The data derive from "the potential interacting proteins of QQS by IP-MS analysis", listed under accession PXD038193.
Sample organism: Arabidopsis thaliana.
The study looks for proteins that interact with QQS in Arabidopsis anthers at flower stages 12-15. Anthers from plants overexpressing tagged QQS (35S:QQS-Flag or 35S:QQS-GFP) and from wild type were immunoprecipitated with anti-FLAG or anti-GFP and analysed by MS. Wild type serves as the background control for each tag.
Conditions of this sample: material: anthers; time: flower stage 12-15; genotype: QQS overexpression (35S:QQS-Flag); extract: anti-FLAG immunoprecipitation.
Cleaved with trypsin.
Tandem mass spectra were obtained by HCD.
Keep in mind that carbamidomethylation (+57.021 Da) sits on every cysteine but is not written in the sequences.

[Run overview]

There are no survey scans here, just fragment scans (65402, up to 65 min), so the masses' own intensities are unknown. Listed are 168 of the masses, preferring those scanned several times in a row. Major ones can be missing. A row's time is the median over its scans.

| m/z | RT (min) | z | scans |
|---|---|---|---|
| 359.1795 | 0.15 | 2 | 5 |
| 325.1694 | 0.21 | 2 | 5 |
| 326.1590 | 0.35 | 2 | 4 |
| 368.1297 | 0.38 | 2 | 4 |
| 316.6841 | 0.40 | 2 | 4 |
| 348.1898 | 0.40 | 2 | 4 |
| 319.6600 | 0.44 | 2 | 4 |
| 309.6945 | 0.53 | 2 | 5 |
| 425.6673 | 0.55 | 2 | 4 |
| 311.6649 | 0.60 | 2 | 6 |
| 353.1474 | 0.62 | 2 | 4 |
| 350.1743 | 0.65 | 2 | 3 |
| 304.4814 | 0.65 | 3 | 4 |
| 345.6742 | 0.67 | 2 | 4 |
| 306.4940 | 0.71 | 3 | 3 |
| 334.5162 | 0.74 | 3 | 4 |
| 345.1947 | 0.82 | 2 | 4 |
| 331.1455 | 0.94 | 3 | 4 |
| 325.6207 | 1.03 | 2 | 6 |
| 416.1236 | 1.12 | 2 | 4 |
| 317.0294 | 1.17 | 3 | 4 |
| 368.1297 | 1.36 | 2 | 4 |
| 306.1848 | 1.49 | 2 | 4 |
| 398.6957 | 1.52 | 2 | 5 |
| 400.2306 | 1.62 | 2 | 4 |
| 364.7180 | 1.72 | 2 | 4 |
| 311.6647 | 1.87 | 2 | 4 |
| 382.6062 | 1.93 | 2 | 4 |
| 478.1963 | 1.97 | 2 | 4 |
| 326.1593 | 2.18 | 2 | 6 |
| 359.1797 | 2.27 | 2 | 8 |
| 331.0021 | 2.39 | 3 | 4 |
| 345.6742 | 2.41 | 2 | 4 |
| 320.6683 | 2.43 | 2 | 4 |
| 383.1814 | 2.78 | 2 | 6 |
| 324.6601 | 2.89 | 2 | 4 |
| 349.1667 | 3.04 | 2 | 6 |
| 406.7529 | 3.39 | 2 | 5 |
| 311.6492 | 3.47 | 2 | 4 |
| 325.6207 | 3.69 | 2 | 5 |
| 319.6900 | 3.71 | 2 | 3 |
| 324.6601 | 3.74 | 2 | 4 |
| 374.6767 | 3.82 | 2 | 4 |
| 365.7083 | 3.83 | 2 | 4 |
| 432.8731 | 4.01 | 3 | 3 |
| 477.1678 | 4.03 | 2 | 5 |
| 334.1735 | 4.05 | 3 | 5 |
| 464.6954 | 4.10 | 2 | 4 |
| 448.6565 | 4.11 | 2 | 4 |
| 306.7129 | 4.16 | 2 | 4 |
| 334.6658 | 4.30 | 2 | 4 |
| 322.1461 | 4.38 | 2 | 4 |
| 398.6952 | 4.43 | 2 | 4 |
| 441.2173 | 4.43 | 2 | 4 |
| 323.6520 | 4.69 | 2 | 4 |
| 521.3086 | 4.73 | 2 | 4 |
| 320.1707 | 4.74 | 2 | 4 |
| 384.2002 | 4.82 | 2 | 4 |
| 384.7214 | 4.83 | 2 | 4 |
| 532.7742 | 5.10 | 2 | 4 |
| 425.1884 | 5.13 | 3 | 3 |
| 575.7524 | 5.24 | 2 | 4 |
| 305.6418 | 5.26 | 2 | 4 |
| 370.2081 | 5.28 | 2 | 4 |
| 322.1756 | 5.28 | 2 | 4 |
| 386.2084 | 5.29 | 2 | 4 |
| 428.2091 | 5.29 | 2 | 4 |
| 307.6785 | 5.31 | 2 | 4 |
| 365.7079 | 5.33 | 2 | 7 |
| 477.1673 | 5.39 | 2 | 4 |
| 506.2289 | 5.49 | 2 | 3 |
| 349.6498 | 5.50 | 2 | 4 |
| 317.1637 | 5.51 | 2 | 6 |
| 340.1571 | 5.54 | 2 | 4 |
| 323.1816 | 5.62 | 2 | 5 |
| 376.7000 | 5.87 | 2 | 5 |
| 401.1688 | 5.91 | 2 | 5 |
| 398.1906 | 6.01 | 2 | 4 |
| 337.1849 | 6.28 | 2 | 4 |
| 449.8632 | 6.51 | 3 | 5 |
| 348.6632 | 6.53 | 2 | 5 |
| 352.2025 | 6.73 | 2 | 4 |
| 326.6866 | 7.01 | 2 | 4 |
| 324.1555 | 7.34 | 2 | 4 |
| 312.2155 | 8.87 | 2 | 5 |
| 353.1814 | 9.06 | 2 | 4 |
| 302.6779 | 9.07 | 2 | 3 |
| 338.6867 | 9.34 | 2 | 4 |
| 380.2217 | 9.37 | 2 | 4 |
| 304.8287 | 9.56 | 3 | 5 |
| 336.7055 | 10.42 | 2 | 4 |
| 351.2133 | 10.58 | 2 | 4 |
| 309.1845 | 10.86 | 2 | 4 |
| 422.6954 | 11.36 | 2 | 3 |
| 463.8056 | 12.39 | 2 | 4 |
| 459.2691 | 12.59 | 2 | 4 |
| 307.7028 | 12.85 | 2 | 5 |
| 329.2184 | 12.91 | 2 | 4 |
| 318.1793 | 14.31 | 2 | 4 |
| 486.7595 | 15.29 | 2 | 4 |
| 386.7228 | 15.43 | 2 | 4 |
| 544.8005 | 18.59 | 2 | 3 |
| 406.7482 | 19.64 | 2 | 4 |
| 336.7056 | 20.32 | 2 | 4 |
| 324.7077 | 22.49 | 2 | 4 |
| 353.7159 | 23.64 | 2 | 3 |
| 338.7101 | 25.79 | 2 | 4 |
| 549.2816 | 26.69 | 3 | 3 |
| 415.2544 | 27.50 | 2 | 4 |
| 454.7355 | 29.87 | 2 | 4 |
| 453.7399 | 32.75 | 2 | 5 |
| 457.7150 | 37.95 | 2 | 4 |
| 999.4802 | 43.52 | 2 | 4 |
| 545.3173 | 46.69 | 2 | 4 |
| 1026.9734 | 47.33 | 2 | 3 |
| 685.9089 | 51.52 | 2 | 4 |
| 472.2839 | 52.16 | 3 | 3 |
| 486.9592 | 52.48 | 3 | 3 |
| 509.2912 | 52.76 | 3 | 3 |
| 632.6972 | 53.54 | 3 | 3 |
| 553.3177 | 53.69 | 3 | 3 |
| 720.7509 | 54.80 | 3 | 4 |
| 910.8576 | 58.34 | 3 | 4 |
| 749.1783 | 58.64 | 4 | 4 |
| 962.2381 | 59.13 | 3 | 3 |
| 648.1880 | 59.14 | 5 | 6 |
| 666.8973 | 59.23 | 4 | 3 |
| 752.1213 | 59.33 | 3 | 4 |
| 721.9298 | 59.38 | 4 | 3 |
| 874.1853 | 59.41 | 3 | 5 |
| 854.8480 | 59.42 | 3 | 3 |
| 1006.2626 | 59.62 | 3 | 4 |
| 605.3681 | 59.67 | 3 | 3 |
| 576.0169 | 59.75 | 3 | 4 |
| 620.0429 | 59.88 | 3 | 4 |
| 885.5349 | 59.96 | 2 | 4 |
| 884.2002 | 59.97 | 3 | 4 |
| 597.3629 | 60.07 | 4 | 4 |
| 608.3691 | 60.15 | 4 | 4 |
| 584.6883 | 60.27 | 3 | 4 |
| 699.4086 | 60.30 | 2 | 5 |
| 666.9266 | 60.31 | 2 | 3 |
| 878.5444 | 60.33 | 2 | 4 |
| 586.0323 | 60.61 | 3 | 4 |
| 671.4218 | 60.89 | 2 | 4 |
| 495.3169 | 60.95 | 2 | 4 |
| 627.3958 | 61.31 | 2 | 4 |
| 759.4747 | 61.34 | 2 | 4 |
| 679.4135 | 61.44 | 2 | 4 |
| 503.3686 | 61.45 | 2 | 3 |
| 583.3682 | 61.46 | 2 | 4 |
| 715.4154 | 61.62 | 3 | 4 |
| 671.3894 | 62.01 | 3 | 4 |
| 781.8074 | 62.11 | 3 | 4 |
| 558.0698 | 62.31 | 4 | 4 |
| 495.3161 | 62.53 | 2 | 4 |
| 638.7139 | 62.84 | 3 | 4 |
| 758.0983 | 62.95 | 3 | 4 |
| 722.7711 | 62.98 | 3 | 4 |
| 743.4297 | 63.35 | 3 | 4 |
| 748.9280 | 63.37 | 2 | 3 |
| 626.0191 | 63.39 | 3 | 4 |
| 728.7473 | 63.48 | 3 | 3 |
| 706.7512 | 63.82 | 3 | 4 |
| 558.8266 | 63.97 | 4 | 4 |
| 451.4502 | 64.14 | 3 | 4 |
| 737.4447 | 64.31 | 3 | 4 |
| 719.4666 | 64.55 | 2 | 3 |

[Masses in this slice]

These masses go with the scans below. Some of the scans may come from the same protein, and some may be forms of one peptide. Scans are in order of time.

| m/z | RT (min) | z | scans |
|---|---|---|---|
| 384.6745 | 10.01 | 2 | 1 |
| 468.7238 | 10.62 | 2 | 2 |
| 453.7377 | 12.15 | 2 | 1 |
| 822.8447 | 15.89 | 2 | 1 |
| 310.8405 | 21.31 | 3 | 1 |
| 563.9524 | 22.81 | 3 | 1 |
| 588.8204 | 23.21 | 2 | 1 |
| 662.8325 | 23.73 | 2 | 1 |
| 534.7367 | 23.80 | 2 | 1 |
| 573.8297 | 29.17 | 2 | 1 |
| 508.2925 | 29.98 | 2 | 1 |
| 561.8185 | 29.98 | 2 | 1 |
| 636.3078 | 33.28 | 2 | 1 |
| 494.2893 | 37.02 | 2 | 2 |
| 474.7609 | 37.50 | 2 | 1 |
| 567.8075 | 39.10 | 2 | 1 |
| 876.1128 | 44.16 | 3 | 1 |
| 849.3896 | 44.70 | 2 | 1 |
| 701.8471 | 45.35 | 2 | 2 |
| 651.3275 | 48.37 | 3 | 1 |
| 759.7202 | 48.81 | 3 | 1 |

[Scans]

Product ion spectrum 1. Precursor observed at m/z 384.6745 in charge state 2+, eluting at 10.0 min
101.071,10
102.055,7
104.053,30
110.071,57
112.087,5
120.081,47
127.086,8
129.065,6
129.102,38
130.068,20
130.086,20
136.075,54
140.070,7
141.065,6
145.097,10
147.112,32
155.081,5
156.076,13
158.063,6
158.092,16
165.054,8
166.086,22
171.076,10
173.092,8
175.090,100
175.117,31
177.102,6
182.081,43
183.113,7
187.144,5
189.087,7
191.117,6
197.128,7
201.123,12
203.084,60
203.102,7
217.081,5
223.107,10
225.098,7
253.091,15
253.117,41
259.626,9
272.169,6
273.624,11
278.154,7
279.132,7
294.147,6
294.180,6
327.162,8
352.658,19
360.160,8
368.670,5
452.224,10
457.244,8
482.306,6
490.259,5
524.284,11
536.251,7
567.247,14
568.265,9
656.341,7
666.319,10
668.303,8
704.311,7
Rank 1: DHGVHGF, tentative
From: Putative peroxisomal acyl-coenzyme A oxidase 1.2 (ACX1.2, Q9ZQP2), if the peptide is right
Peak annotations: 110.071 (imm. H); 120.081 (imm. F); 166.086 (y1+); 253.091 (b2+); 273.624 (b5++); 223.107 (y2+); 360.160 (y3+); 327.162 (y6++); 225.098 (a2+)

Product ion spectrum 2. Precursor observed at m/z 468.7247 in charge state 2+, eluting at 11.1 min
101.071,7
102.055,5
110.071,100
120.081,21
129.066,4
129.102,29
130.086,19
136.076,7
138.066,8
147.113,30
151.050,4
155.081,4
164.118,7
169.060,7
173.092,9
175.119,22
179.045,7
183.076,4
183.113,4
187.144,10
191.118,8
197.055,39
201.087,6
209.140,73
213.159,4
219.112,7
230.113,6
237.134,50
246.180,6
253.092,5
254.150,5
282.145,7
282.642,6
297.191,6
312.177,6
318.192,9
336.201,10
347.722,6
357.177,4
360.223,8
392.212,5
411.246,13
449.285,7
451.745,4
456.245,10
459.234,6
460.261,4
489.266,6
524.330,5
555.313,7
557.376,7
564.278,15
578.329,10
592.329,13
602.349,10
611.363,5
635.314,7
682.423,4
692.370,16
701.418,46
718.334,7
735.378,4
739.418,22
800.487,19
Rank 1: FAEVEGER, fair
From: Sporulation-specific protein (At1g22060, F4HZS8), if the peptide is right
Peak annotations: 175.119 (y1+); 120.081 (imm. F); 191.118 (a2+); 718.334 (y6+); 219.112 (b2+); 102.055 (imm. E)
Likely interfering peptide: HVVLENVK, charge 2, m/z 469.28; its peaks: 147.113 (y1+); 237.134 (b2+); 246.180 (y2+); 336.201 (b3+); 360.223 (y3+); 449.285 (b4+); 489.266 (y4+); 578.329 (b5+); 602.349 (y5+); 692.370 (b6+); 701.418 (y6+); 800.487 (y7+)

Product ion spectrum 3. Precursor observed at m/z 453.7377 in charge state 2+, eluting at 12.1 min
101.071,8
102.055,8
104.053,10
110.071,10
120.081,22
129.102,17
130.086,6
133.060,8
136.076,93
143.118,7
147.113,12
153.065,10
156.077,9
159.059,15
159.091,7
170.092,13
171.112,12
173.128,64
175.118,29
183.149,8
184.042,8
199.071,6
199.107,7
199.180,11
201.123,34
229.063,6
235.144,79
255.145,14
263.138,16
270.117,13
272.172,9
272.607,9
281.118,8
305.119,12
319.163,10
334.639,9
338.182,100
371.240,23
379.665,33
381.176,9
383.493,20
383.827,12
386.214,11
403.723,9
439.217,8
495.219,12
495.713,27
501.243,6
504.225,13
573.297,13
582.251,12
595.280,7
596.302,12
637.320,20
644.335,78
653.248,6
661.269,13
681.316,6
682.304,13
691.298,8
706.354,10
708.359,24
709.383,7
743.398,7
Rank 1: YVASDVPR, firm
From: Putative peroxisomal acyl-coenzyme A oxidase 1.2 (ACX1.2, Q9ZQP2)
Peak annotations: 136.076 (imm. Y); 235.144 (a2+); 644.335 (y6+); 175.118 (y1+); 371.240 (y3+); 263.138 (b2+); 255.145 (y2-NH3+); 573.297 (y5+); 272.172 (y2+); 743.398 (y7+)

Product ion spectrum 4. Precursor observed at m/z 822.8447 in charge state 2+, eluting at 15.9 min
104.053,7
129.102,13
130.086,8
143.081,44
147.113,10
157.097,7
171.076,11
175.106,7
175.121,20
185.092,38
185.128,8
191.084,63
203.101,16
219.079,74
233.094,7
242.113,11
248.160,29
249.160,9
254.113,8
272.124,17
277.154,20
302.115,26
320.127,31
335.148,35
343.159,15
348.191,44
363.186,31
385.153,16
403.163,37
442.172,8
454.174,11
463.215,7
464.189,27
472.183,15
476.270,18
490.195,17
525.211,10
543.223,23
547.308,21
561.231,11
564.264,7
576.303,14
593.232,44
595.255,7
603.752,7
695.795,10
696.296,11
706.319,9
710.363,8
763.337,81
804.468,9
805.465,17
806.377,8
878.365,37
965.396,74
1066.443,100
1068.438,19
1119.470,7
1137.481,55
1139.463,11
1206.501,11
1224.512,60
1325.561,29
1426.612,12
Rank 1: SMTTSATSDGIEECR, firm
From: Putative peroxisomal acyl-coenzyme A oxidase 1.2 (ACX1.2, Q9ZQP2)
Peak annotations: 1066.443 (y9+); 763.337 (y6+); 219.079 (b2+); 965.396 (y8+); 191.084 (a2+); 1224.512 (y11+); 1137.481 (y10+); 593.232 (y4+); 185.092 (internal TT-H2O); 403.163 (b4-H2O+); 878.365 (y7+); 335.148 (y2+); 320.127 (b3+); 1325.561 (y12+); 464.189 (y3+); 302.115 (b3-H2O+); 175.121 (y1+); 490.195 (b5-H2O+); 203.101 (internal TT); 1426.612 (y13+); 1206.501 (y11-H2O+); 561.231 (b6-H2O+); 525.211 (y9-NH3++); 706.319 (y5+); 1119.470 (y10-H2O+); 175.106 (internal TT-CO); 233.094 (internal MT); 104.053 (imm. M); 603.752 (y11-H2O++)

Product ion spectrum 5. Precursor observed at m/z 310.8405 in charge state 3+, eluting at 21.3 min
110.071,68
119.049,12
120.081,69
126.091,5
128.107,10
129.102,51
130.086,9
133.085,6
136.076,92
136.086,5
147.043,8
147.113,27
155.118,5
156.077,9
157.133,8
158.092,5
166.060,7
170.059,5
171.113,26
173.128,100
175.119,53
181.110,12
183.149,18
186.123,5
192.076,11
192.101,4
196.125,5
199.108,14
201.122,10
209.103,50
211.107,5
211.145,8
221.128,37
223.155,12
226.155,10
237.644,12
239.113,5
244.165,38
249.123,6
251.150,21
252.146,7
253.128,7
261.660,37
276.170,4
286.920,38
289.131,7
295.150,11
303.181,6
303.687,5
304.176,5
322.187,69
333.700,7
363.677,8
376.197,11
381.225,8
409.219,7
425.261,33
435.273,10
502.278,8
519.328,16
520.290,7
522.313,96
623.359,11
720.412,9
Rank 1: THAVIYAR, speculative
From: Putative peroxisomal acyl-coenzyme A oxidase 1.2 (ACX1.2, Q9ZQP2), if the peptide is right
Peak annotations: 522.313 (b5+); 136.076 (imm. Y); 110.071 (imm. H); 175.119 (y1+); 261.660 (b5++); 381.225 (a4+); 409.219 (b4+); 239.113 (b2+); 158.092 (y1-NH3+)

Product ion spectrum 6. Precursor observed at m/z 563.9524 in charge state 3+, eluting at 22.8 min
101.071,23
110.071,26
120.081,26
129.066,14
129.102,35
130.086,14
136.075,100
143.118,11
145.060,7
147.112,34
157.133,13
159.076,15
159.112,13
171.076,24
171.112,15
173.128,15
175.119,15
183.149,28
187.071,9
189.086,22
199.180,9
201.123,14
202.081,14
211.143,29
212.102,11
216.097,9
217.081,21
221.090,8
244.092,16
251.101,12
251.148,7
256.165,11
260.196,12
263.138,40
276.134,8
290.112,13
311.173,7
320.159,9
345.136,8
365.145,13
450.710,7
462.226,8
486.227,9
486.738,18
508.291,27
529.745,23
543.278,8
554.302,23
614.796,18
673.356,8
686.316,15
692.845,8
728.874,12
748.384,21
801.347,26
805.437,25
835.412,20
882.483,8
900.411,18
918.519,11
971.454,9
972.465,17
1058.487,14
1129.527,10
Rank 1: TDQFIIHSPTQTSSK, firm
From: Putative peroxisomal acyl-coenzyme A oxidase 1.2 (ACX1.2, Q9ZQP2)
Peak annotations: 129.102 (y1-H2O+); 147.112 (y1+); 120.081 (imm. F); 110.071 (imm. H); 101.071 (imm. Q); 189.086 (a2+); 217.081 (b2+); 748.384 (y7+); 835.412 (y8+); 486.738 (y9++); 972.465 (y9+); 130.086 (y1-NH3+); 728.874 (y13-NH3++); 543.278 (y10++); 673.356 (y12++); 345.136 (b3+)
Likely interfering peptide: GSYGVVASAVDSHTGER, charge 3, m/z 564.60; its peaks: 145.060 (b2+); 175.119 (y1+); 365.145 (b4+); 462.226 (y4+); 686.316 (y6+); 801.347 (y7+); 900.411 (y8+); 971.454 (y9+); 1058.487 (y10+)

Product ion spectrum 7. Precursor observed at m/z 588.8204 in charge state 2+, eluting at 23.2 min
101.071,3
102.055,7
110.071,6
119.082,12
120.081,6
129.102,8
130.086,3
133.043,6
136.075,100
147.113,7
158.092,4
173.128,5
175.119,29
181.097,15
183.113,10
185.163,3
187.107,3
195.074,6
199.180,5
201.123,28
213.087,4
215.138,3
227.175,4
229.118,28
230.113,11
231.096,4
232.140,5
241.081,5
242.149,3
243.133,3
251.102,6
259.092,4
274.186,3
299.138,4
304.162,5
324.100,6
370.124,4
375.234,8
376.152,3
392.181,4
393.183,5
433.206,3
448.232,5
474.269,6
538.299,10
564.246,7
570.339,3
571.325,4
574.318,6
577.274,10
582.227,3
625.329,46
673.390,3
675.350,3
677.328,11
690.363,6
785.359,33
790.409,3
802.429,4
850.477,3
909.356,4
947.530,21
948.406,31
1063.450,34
Rank 1: TQPSQALLYR, good
From: Enoyl-CoA hydratase 2, peroxisomal (ECH2, Q8VYI3)
Peak annotations: 136.075 (imm. Y); 175.119 (y1+); 947.530 (y8+); 230.113 (b2+); 538.299 (y9++); 474.269 (y8++); 158.092 (y1-NH3+); 213.087 (b2-NH3+); 101.071 (imm. Q); 850.477 (y7+)

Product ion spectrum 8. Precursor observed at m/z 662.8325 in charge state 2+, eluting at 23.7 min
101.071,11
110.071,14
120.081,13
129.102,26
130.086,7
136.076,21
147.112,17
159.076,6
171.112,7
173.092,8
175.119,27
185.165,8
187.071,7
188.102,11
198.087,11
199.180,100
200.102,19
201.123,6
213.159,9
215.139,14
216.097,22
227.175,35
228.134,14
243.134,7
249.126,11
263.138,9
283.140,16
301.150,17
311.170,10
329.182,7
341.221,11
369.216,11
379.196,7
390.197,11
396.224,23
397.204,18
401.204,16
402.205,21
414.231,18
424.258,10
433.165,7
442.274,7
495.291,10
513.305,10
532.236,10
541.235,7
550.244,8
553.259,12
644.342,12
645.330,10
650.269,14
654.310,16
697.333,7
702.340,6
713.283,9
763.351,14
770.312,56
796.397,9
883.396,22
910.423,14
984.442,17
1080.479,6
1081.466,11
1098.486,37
Rank 1: LINTLGCYNEK, firm
From: Sporulation-specific protein (At1g22060, F4HZS8)
Peak annotations: 199.180 (a2+); 770.312 (y6+); 1098.486 (y9+); 227.175 (b2+); 129.102 (y1-H2O+); 216.097 (internal NT); 883.396 (y7+); 136.076 (imm. Y); 984.442 (y8+); 147.112 (y1+); 228.134 (internal IN); 215.139 (internal TL); 553.259 (y4+); 390.197 (y3+); 198.087 (internal NT-H2O); 341.221 (b3+); 1081.466 (y9-NH3+); 188.102 (internal NT-CO); 311.170 (internal INT-H2O); 424.258 (b4-H2O+); 171.112 (internal LG); 329.182 (internal INT); 130.086 (y1-NH3+); 541.235 (y9-NH3++); 1080.479 (y9-H2O+)

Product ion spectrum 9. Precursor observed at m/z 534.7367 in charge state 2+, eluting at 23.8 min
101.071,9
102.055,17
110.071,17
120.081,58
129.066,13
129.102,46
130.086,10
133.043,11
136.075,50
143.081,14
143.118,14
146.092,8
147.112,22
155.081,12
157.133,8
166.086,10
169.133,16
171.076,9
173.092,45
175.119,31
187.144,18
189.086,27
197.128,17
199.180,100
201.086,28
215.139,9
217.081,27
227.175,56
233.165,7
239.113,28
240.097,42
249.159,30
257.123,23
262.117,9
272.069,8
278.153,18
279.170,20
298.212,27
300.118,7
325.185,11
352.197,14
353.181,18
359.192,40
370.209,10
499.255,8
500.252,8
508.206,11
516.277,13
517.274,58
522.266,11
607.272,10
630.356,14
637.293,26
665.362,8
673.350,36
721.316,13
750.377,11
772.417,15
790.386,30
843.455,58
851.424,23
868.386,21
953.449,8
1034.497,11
Rank 1: AEFNVDDMK, firm
From: Putative peroxisomal acyl-coenzyme A oxidase 1.2 (ACX1.2, Q9ZQP2)
Peak annotations: 120.081 (imm. F); 129.102 (y1-H2O+); 173.092 (a2+); 201.086 (b2+); 147.112 (y1+); 868.386 (y7+); 278.153 (y2+); 102.055 (imm. E); 721.316 (y6+); 508.206 (y4+); 607.272 (y5+); 130.086 (y1-NH3+)

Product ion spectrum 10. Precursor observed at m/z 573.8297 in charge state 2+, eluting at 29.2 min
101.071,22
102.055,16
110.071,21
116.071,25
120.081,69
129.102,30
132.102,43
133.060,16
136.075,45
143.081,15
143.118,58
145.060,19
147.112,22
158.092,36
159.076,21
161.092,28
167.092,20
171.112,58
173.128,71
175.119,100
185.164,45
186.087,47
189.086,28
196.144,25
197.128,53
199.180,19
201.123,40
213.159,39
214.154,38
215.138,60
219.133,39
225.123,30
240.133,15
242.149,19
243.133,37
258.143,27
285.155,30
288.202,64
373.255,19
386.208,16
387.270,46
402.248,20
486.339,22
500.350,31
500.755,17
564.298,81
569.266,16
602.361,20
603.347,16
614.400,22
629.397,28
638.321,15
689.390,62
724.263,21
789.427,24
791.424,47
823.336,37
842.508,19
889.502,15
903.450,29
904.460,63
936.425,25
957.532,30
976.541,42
Rank 1: VASSLSSIGIGR, fair; else VASSLSSLGIGR, speculative
These differ only by I and L, which have the same mass.
From: Probable acyl-activating enzyme 5, peroxisomal (AAE5, Q9FFE6) (or a close relative)
Peak annotations (first sequence): 175.119 (y1+); 689.390 (y7+); 171.112 (b2+); 143.118 (a2+); 976.541 (y10+); 158.092 (y1-NH3+); 258.143 (b3+); 402.248 (y4+); 602.361 (y6+); 889.502 (y9+); 240.133 (b3-H2O+)
Likely interfering peptide: QLDCELVIR, charge 2, m/z 573.30; its peaks: 242.149 (b2+); 288.202 (y2+); 387.270 (y3+); 629.397 (y5+); 789.427 (y6+); 904.460 (y7+)

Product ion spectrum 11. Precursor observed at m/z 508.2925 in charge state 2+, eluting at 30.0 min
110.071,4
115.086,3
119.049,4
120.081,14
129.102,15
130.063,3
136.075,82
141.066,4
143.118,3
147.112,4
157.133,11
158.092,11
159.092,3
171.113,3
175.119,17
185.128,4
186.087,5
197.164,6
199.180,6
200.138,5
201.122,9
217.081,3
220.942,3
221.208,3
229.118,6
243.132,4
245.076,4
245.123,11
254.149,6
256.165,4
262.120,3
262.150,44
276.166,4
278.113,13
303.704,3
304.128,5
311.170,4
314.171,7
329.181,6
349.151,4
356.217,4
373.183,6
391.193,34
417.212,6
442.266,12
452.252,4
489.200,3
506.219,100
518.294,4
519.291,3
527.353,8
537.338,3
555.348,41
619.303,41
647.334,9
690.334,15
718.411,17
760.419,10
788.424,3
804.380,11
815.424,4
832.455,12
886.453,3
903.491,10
Rank 1: AAILELETR, good
From: Enoyl-CoA hydratase 2, peroxisomal (ECH2, Q8VYI3)
Peak annotations: 175.119 (y1+); 158.092 (y1-NH3+); 760.419 (y6+); 647.334 (y5+); 256.165 (b3+); 518.294 (y4+); 276.166 (y2+); 115.086 (a2+)
Likely interfering peptide: KAELLYNAIDESR, charge 3, m/z 507.94; its peaks: 200.138 (b2+); 262.150 (y2+); 329.181 (b3+); 391.193 (y3+); 442.266 (b4+); 506.219 (y4+); 555.348 (b5+); 619.303 (y5+); 718.411 (b6+); 804.380 (y7+); 832.455 (b7+); 903.491 (b8+)

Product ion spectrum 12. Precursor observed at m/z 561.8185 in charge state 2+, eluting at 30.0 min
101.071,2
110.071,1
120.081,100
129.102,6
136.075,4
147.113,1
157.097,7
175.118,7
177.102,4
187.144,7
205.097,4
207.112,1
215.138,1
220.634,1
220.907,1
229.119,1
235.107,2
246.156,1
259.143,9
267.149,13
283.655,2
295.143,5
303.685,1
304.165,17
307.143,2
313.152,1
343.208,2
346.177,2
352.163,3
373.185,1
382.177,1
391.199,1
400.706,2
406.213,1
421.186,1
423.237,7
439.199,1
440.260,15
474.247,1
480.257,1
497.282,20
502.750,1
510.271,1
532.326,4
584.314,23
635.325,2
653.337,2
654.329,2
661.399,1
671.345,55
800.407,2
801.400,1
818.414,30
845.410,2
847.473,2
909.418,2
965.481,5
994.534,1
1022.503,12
Rank 1: KFDAPLIYR, firm
From: Probable acyl-activating enzyme 5, peroxisomal (AAE5, Q9FFE6) (or a close relative)
Peak annotations: 120.081 (imm. F); 259.143 (b2-NH3+); 175.118 (y1+); 136.075 (imm. Y); 847.473 (y7+); 994.534 (y8+); 373.185 (b3-H2O+); 661.399 (y5+); 391.199 (b3+)
Likely interfering peptide: VGFFSSGPPAR, charge 2, m/z 561.29; its peaks: 157.097 (b2+); 246.156 (y2+); 304.165 (b3+); 343.208 (y3+); 440.260 (y4+); 497.282 (y5+); 584.314 (y6+); 671.345 (y7+); 818.414 (y8+); 965.481 (y9+); 1022.503 (y10+)

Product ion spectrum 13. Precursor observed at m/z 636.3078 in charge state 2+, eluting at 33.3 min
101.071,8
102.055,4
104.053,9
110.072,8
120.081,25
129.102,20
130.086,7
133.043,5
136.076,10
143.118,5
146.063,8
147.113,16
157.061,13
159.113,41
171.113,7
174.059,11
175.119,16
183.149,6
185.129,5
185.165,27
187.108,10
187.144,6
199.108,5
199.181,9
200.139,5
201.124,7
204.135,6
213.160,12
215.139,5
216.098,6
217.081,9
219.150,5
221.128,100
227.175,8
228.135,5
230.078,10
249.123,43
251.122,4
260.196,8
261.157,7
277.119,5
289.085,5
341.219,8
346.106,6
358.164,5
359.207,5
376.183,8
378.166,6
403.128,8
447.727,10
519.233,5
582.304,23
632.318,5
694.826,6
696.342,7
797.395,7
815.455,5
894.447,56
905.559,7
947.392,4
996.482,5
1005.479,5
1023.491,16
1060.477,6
Rank 1: TFEPTNPYFR, firm
From: B3 domain-containing protein REM19 (REM19, Q9XIB5)
Peak annotations: 221.128 (a2+); 894.447 (y7+); 249.123 (b2+); 120.081 (imm. F); 582.304 (y4+); 1023.491 (y8+); 175.119 (y1+); 136.076 (imm. Y); 447.727 (y7++); 797.395 (y6+); 171.113 (internal PT-CO); 696.342 (y5+); 378.166 (b3+); 216.098 (internal TN); 277.119 (internal FE); 199.108 (internal PT); 1005.479 (y8-H2O+); 102.055 (imm. E)

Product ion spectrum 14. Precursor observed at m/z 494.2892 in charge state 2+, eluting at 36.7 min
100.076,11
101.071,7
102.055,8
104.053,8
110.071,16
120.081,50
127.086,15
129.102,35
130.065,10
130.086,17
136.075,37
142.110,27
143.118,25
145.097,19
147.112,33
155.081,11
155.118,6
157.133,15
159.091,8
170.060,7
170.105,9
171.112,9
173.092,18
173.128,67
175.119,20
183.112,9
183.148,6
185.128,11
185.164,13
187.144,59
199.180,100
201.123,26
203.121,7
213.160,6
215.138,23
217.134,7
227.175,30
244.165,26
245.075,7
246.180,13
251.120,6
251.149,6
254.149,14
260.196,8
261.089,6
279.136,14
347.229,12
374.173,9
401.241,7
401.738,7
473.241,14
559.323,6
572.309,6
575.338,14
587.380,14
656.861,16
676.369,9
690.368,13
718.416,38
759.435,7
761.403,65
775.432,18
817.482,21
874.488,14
Rank 1: LLADLDSLK, firm
From: Sporulation-specific protein (At1g22060, F4HZS8)
Peak annotations: 199.180 (a2+); 761.403 (y7+); 129.102 (y1-H2O+); 147.112 (y1+); 227.175 (b2+); 130.086 (y1-NH3+); 874.488 (y8+); 575.338 (y5+); 690.368 (y6+); 347.229 (y3+); 260.196 (y2+)

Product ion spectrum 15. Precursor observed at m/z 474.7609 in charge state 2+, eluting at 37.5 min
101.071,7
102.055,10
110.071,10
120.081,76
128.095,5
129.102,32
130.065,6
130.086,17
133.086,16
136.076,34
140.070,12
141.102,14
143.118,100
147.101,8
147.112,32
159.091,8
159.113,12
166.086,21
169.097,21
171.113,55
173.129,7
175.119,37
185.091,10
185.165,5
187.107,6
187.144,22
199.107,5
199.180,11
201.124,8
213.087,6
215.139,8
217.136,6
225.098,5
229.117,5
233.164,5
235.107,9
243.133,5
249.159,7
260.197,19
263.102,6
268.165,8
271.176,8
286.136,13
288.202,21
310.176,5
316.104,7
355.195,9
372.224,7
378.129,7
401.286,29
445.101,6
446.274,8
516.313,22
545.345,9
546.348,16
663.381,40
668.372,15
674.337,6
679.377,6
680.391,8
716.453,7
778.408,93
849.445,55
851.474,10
Rank 1: VADFDILR, firm
From: phosphoglucomutase (alpha-D-glucose-1,6-bisphosphate-dependent) (AT9943_LOCUS2029, A0A7G2DSK9)
Peak annotations: 143.118 (a2+); 778.408 (y6+); 120.081 (imm. F); 849.445 (y7+); 171.113 (b2+); 663.381 (y5+); 175.119 (y1+); 401.286 (y3+); 516.313 (y4+); 288.202 (y2+); 286.136 (b3+); 235.107 (internal DF-CO); 201.124 (internal DI-CO); 271.176 (y2-NH3+); 378.129 (internal DFD); 263.102 (internal DF); 229.117 (internal DI)

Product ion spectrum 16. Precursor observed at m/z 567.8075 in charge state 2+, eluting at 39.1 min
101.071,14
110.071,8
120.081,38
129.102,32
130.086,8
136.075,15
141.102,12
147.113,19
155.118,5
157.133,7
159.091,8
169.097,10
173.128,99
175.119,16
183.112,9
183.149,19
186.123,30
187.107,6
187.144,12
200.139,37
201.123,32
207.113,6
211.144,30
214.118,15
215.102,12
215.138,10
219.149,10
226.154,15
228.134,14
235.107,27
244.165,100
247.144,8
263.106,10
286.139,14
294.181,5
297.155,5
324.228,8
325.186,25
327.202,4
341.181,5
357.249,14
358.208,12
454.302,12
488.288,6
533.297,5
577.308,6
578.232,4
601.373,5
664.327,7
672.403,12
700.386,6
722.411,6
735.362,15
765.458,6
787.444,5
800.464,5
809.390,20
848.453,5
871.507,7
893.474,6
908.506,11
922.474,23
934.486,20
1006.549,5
Rank 1: TVSFVDELPK, firm
From: Probable acyl-activating enzyme 5, peroxisomal (AAE5, Q9FFE6)
Peak annotations: 244.165 (y2+); 173.128 (a2+); 120.081 (imm. F); 129.102 (y1-H2O+); 201.123 (b2+); 934.486 (y8+); 147.113 (y1+); 226.154 (y2-H2O+); 357.249 (y3+); 183.112 (b2-H2O+); 130.086 (y1-NH3+); 700.386 (y6+)

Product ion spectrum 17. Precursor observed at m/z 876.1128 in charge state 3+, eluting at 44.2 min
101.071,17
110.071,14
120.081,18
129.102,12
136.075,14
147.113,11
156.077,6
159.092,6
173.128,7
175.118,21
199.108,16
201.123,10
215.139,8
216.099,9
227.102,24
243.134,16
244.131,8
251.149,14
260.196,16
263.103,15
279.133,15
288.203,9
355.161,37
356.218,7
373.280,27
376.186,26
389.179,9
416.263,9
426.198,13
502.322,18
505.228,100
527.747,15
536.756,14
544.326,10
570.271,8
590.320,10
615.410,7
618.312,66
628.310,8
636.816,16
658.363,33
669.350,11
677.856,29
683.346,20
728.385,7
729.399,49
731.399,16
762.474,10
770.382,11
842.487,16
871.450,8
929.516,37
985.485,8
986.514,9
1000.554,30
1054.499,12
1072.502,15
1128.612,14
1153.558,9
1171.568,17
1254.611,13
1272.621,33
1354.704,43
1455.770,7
Rank 1: HLGDFLSTNSVTPEQASLANQQLR, firm
From: Putative peroxisomal acyl-coenzyme A oxidase 1.2 (ACX1.2, Q9ZQP2)
Peak annotations: 729.399 (y6+); 1354.704 (y12+); 929.516 (y8+); 355.161 (internal PEQ); 658.363 (y5+); 1272.621 (b12+); 1000.554 (y9+); 677.856 (y12++); 376.186 (internal DFL); 227.102 (internal PE); 175.118 (y1+); 683.346 (b6+); 120.081 (imm. F); 1171.568 (b11+); 101.071 (imm. Q); 199.108 (internal TP); 842.487 (y7+); 636.816 (b12++); 527.747 (b10-H2O++); 263.103 (internal DF); 1072.502 (b10+); 251.149 (b2+); 1128.612 (y10+); 536.756 (b10++); 110.071 (imm. H); 426.198 (internal PEQA); 1254.611 (b12-H2O+); 1054.499 (b10-H2O+); 669.350 (y12-NH3++); 770.382 (b7+); 201.123 (internal LS); 544.326 (y4+); 216.099 (internal TN); 288.203 (y2+); 1153.558 (b11-H2O+); 416.263 (y3+); 570.271 (b5+); 985.485 (b9+); 628.310 (b12-NH3++); 728.385 (y13++); 1455.770 (y13+); 173.128 (internal LS-CO)

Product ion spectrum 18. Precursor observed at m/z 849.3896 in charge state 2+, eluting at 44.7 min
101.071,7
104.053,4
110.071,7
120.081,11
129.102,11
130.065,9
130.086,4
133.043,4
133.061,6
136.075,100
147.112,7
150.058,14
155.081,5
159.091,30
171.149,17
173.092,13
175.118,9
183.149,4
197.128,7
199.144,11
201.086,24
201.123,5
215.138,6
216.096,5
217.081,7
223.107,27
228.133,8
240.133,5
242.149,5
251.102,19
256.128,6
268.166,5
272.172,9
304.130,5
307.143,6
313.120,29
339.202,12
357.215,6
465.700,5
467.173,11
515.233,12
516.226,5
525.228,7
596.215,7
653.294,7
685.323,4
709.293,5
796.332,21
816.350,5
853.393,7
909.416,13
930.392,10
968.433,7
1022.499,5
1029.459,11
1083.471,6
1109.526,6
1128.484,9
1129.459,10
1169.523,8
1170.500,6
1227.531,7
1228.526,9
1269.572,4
Rank 1: AELDCSLLSLECCK, good
From: Sporulation-specific protein (At1g22060, F4HZS8)
Peak annotations: 201.086 (b2+); 796.332 (y6+); 173.092 (a2+); 909.416 (y7+); 467.173 (y3+); 129.102 (y1-H2O+); 147.112 (y1+); 596.215 (y4+); 1109.526 (y9+); 307.143 (y2+); 1022.499 (y8+); 709.293 (y5+); 133.043 (imm. C(cam)); 130.086 (y1-NH3+)

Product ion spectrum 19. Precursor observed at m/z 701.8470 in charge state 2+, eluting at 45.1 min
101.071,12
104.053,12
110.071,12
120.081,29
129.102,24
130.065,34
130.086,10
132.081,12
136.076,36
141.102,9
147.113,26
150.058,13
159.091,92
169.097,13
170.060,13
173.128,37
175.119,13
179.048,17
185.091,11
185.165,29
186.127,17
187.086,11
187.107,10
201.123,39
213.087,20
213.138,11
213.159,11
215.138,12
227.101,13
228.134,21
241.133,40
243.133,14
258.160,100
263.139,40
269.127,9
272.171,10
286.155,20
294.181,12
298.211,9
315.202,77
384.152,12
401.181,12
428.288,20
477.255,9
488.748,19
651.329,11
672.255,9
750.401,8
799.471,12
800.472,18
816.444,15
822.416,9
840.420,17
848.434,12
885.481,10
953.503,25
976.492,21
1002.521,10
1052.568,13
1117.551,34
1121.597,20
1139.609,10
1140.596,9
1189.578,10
Rank 1: WVDWDSSVLPAK, good
From: MtN19-like protein (Q9FLS7)
Peak annotations: 258.160 (a2+); 159.091 (imm. W); 315.202 (y3+); 201.123 (y2-NH3+); 1117.551 (y10+); 147.113 (y1+); 129.102 (y1-H2O+); 428.288 (y4+); 286.155 (b2+); 816.444 (y8+); 401.181 (b3+); 1002.521 (y9+); 130.086 (y1-NH3+)

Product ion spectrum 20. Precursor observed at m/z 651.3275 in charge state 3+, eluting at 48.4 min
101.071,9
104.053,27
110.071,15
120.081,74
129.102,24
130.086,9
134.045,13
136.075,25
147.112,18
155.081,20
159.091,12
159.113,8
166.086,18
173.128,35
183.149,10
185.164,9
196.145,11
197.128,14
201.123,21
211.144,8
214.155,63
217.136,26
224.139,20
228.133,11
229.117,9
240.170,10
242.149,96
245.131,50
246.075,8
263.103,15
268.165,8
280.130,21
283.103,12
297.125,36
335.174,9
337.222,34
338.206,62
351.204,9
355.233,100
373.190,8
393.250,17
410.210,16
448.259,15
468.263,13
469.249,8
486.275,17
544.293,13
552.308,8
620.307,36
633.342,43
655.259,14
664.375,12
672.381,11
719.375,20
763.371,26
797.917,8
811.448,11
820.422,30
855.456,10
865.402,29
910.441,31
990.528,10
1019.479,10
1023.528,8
Rank 1: SLDDHSPLPGITVGDIGMK, good
From: Putative peroxisomal acyl-coenzyme A oxidase 1.2 (ACX1.2, Q9ZQP2)
Peak annotations: 620.307 (y6+); 173.128 (a2+); 820.422 (y8+); 865.402 (b8+); 104.053 (imm. M); 129.102 (y1-H2O+); 201.123 (b2+); 719.375 (y7+); 147.112 (y1+); 448.259 (y4+); 110.071 (imm. H); 544.293 (y11++); 990.528 (y10+); 1019.479 (b10+); 335.174 (y3+); 130.086 (y1-NH3+); 268.165 (internal LPG)

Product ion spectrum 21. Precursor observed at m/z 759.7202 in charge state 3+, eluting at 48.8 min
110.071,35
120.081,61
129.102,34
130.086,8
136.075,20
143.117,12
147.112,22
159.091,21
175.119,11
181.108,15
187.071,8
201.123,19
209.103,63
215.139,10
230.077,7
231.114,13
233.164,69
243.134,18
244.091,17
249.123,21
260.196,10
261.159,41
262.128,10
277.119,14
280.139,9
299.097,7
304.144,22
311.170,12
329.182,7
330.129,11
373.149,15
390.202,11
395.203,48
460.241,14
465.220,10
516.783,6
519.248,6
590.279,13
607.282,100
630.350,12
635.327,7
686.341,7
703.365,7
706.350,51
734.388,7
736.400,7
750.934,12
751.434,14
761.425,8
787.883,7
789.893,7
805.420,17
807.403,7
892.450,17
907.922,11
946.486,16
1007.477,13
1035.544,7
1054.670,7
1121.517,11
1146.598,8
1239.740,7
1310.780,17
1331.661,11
Rank 1: LFEEALKDPLNDSVVPDGYR, firm
From: Putative peroxisomal acyl-coenzyme A oxidase 1.2 (ACX1.2, Q9ZQP2)
Peak annotations: 607.282 (y5+); 233.164 (a2+); 120.081 (imm. F); 706.350 (y6+); 395.203 (y3+); 261.159 (b2+); 304.144 (y5++); 249.123 (internal FE-CO); 136.075 (imm. Y); 805.420 (y7+); 892.450 (y8+); 946.486 (b8+); 277.119 (internal FE); 1007.477 (y9+); 590.279 (b5+); 175.119 (y1+); 390.202 (b3+); 330.129 (internal EEA); 1121.517 (y10+); 1331.661 (y12+); 703.365 (b6+); 230.077 (internal ND); 519.248 (b4+)
Likely interfering peptide: HAANAGLVNALNLIK, charge 2, m/z 759.94; its peaks: 147.112 (y1+); 209.103 (b2+); 260.196 (y2+); 280.139 (b3+); 465.220 (b5+); 635.327 (b7+); 734.388 (b8+); 1146.598 (b12+); 1239.740 (y12+); 1310.780 (y13+)

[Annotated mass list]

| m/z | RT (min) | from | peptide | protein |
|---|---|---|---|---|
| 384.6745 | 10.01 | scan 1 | DHGVHGF (uncertain) | ACX1.2, if the peptide is right |
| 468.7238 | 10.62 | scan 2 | FAEVEGER (uncertain) | Sporulation-specific protein (F4HZS8), if the peptide is right |
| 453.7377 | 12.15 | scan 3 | YVASDVPR | ACX1.2 |
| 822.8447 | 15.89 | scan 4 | SMTTSATSDGIEECR | ACX1.2 |
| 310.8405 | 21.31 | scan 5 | THAVIYAR (only a guess) | ACX1.2, if the peptide is right |
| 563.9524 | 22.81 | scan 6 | TDQFIIHSPTQTSSK | ACX1.2 |
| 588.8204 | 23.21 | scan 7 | TQPSQALLYR | ECH2 |
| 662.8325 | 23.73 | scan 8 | LINTLGCYNEK | Sporulation-specific protein (F4HZS8) |
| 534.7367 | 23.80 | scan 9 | AEFNVDDMK | ACX1.2 |
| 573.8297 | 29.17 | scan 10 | VASSLSSIGIGR (I or L uncertain) | AAE5 (or a close relative) |
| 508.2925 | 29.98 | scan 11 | AAILELETR | ECH2 |
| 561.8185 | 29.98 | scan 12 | KFDAPLIYR | AAE5 (or a close relative) |
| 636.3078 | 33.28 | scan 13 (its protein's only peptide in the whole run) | TFEPTNPYFR | REM19 (rests on one peptide) |
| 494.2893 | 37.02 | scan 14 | LLADLDSLK | Sporulation-specific protein (F4HZS8) |
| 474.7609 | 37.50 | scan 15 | VADFDILR | phosphoglucomutase (alpha-D-glucose-1,6-bisphosphate-dependent) (A0A7G2DSK9) |
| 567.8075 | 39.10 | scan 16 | TVSFVDELPK | AAE5 |
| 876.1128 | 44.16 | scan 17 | HLGDFLSTNSVTPEQASLANQQLR | ACX1.2 |
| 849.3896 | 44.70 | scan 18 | AELDCSLLSLECCK | Sporulation-specific protein (F4HZS8) |
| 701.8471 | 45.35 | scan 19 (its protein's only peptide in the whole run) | WVDWDSSVLPAK | MtN19-like protein (Q9FLS7) (rests on one peptide) |
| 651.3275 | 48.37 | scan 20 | SLDDHSPLPGITVGDIGMK | ACX1.2 |
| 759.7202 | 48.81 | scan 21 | LFEEALKDPLNDSVVPDGYR | ACX1.2 |

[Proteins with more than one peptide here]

- Scans 3, 4, 6, 9, 17, 20 and 21: 7 peptides of Putative peroxisomal acyl-coenzyme A oxidase 1.2 (ACX1.2, Q9ZQP2). These scans cover residues 14-22, 159-173, 210-228, 267-274, 382-396, 567-590 and 629-648 of its 664 residues. Scans 1 and 5 may belong here too.
- Scans 7 and 11: 2 peptides of Enoyl-CoA hydratase 2, peroxisomal (ECH2, Q8VYI3). These scans cover residues 127-135 and 195-204 of its 309 residues.
- Scans 8, 14 and 18: 3 peptides of Sporulation-specific protein (At1g22060, F4HZS8). These scans cover residues 917-927, 1265-1273 and 1668-1681 of its 1999 residues. Scan 2 may belong here too.
- Scans 10, 12 and 16: 3 peptides of Probable acyl-activating enzyme 5, peroxisomal (AAE5, Q9FFE6). These scans cover residues 53-64, 259-267 and 517-526 of its 552 residues. 2 of the peptides could also come from a close relative.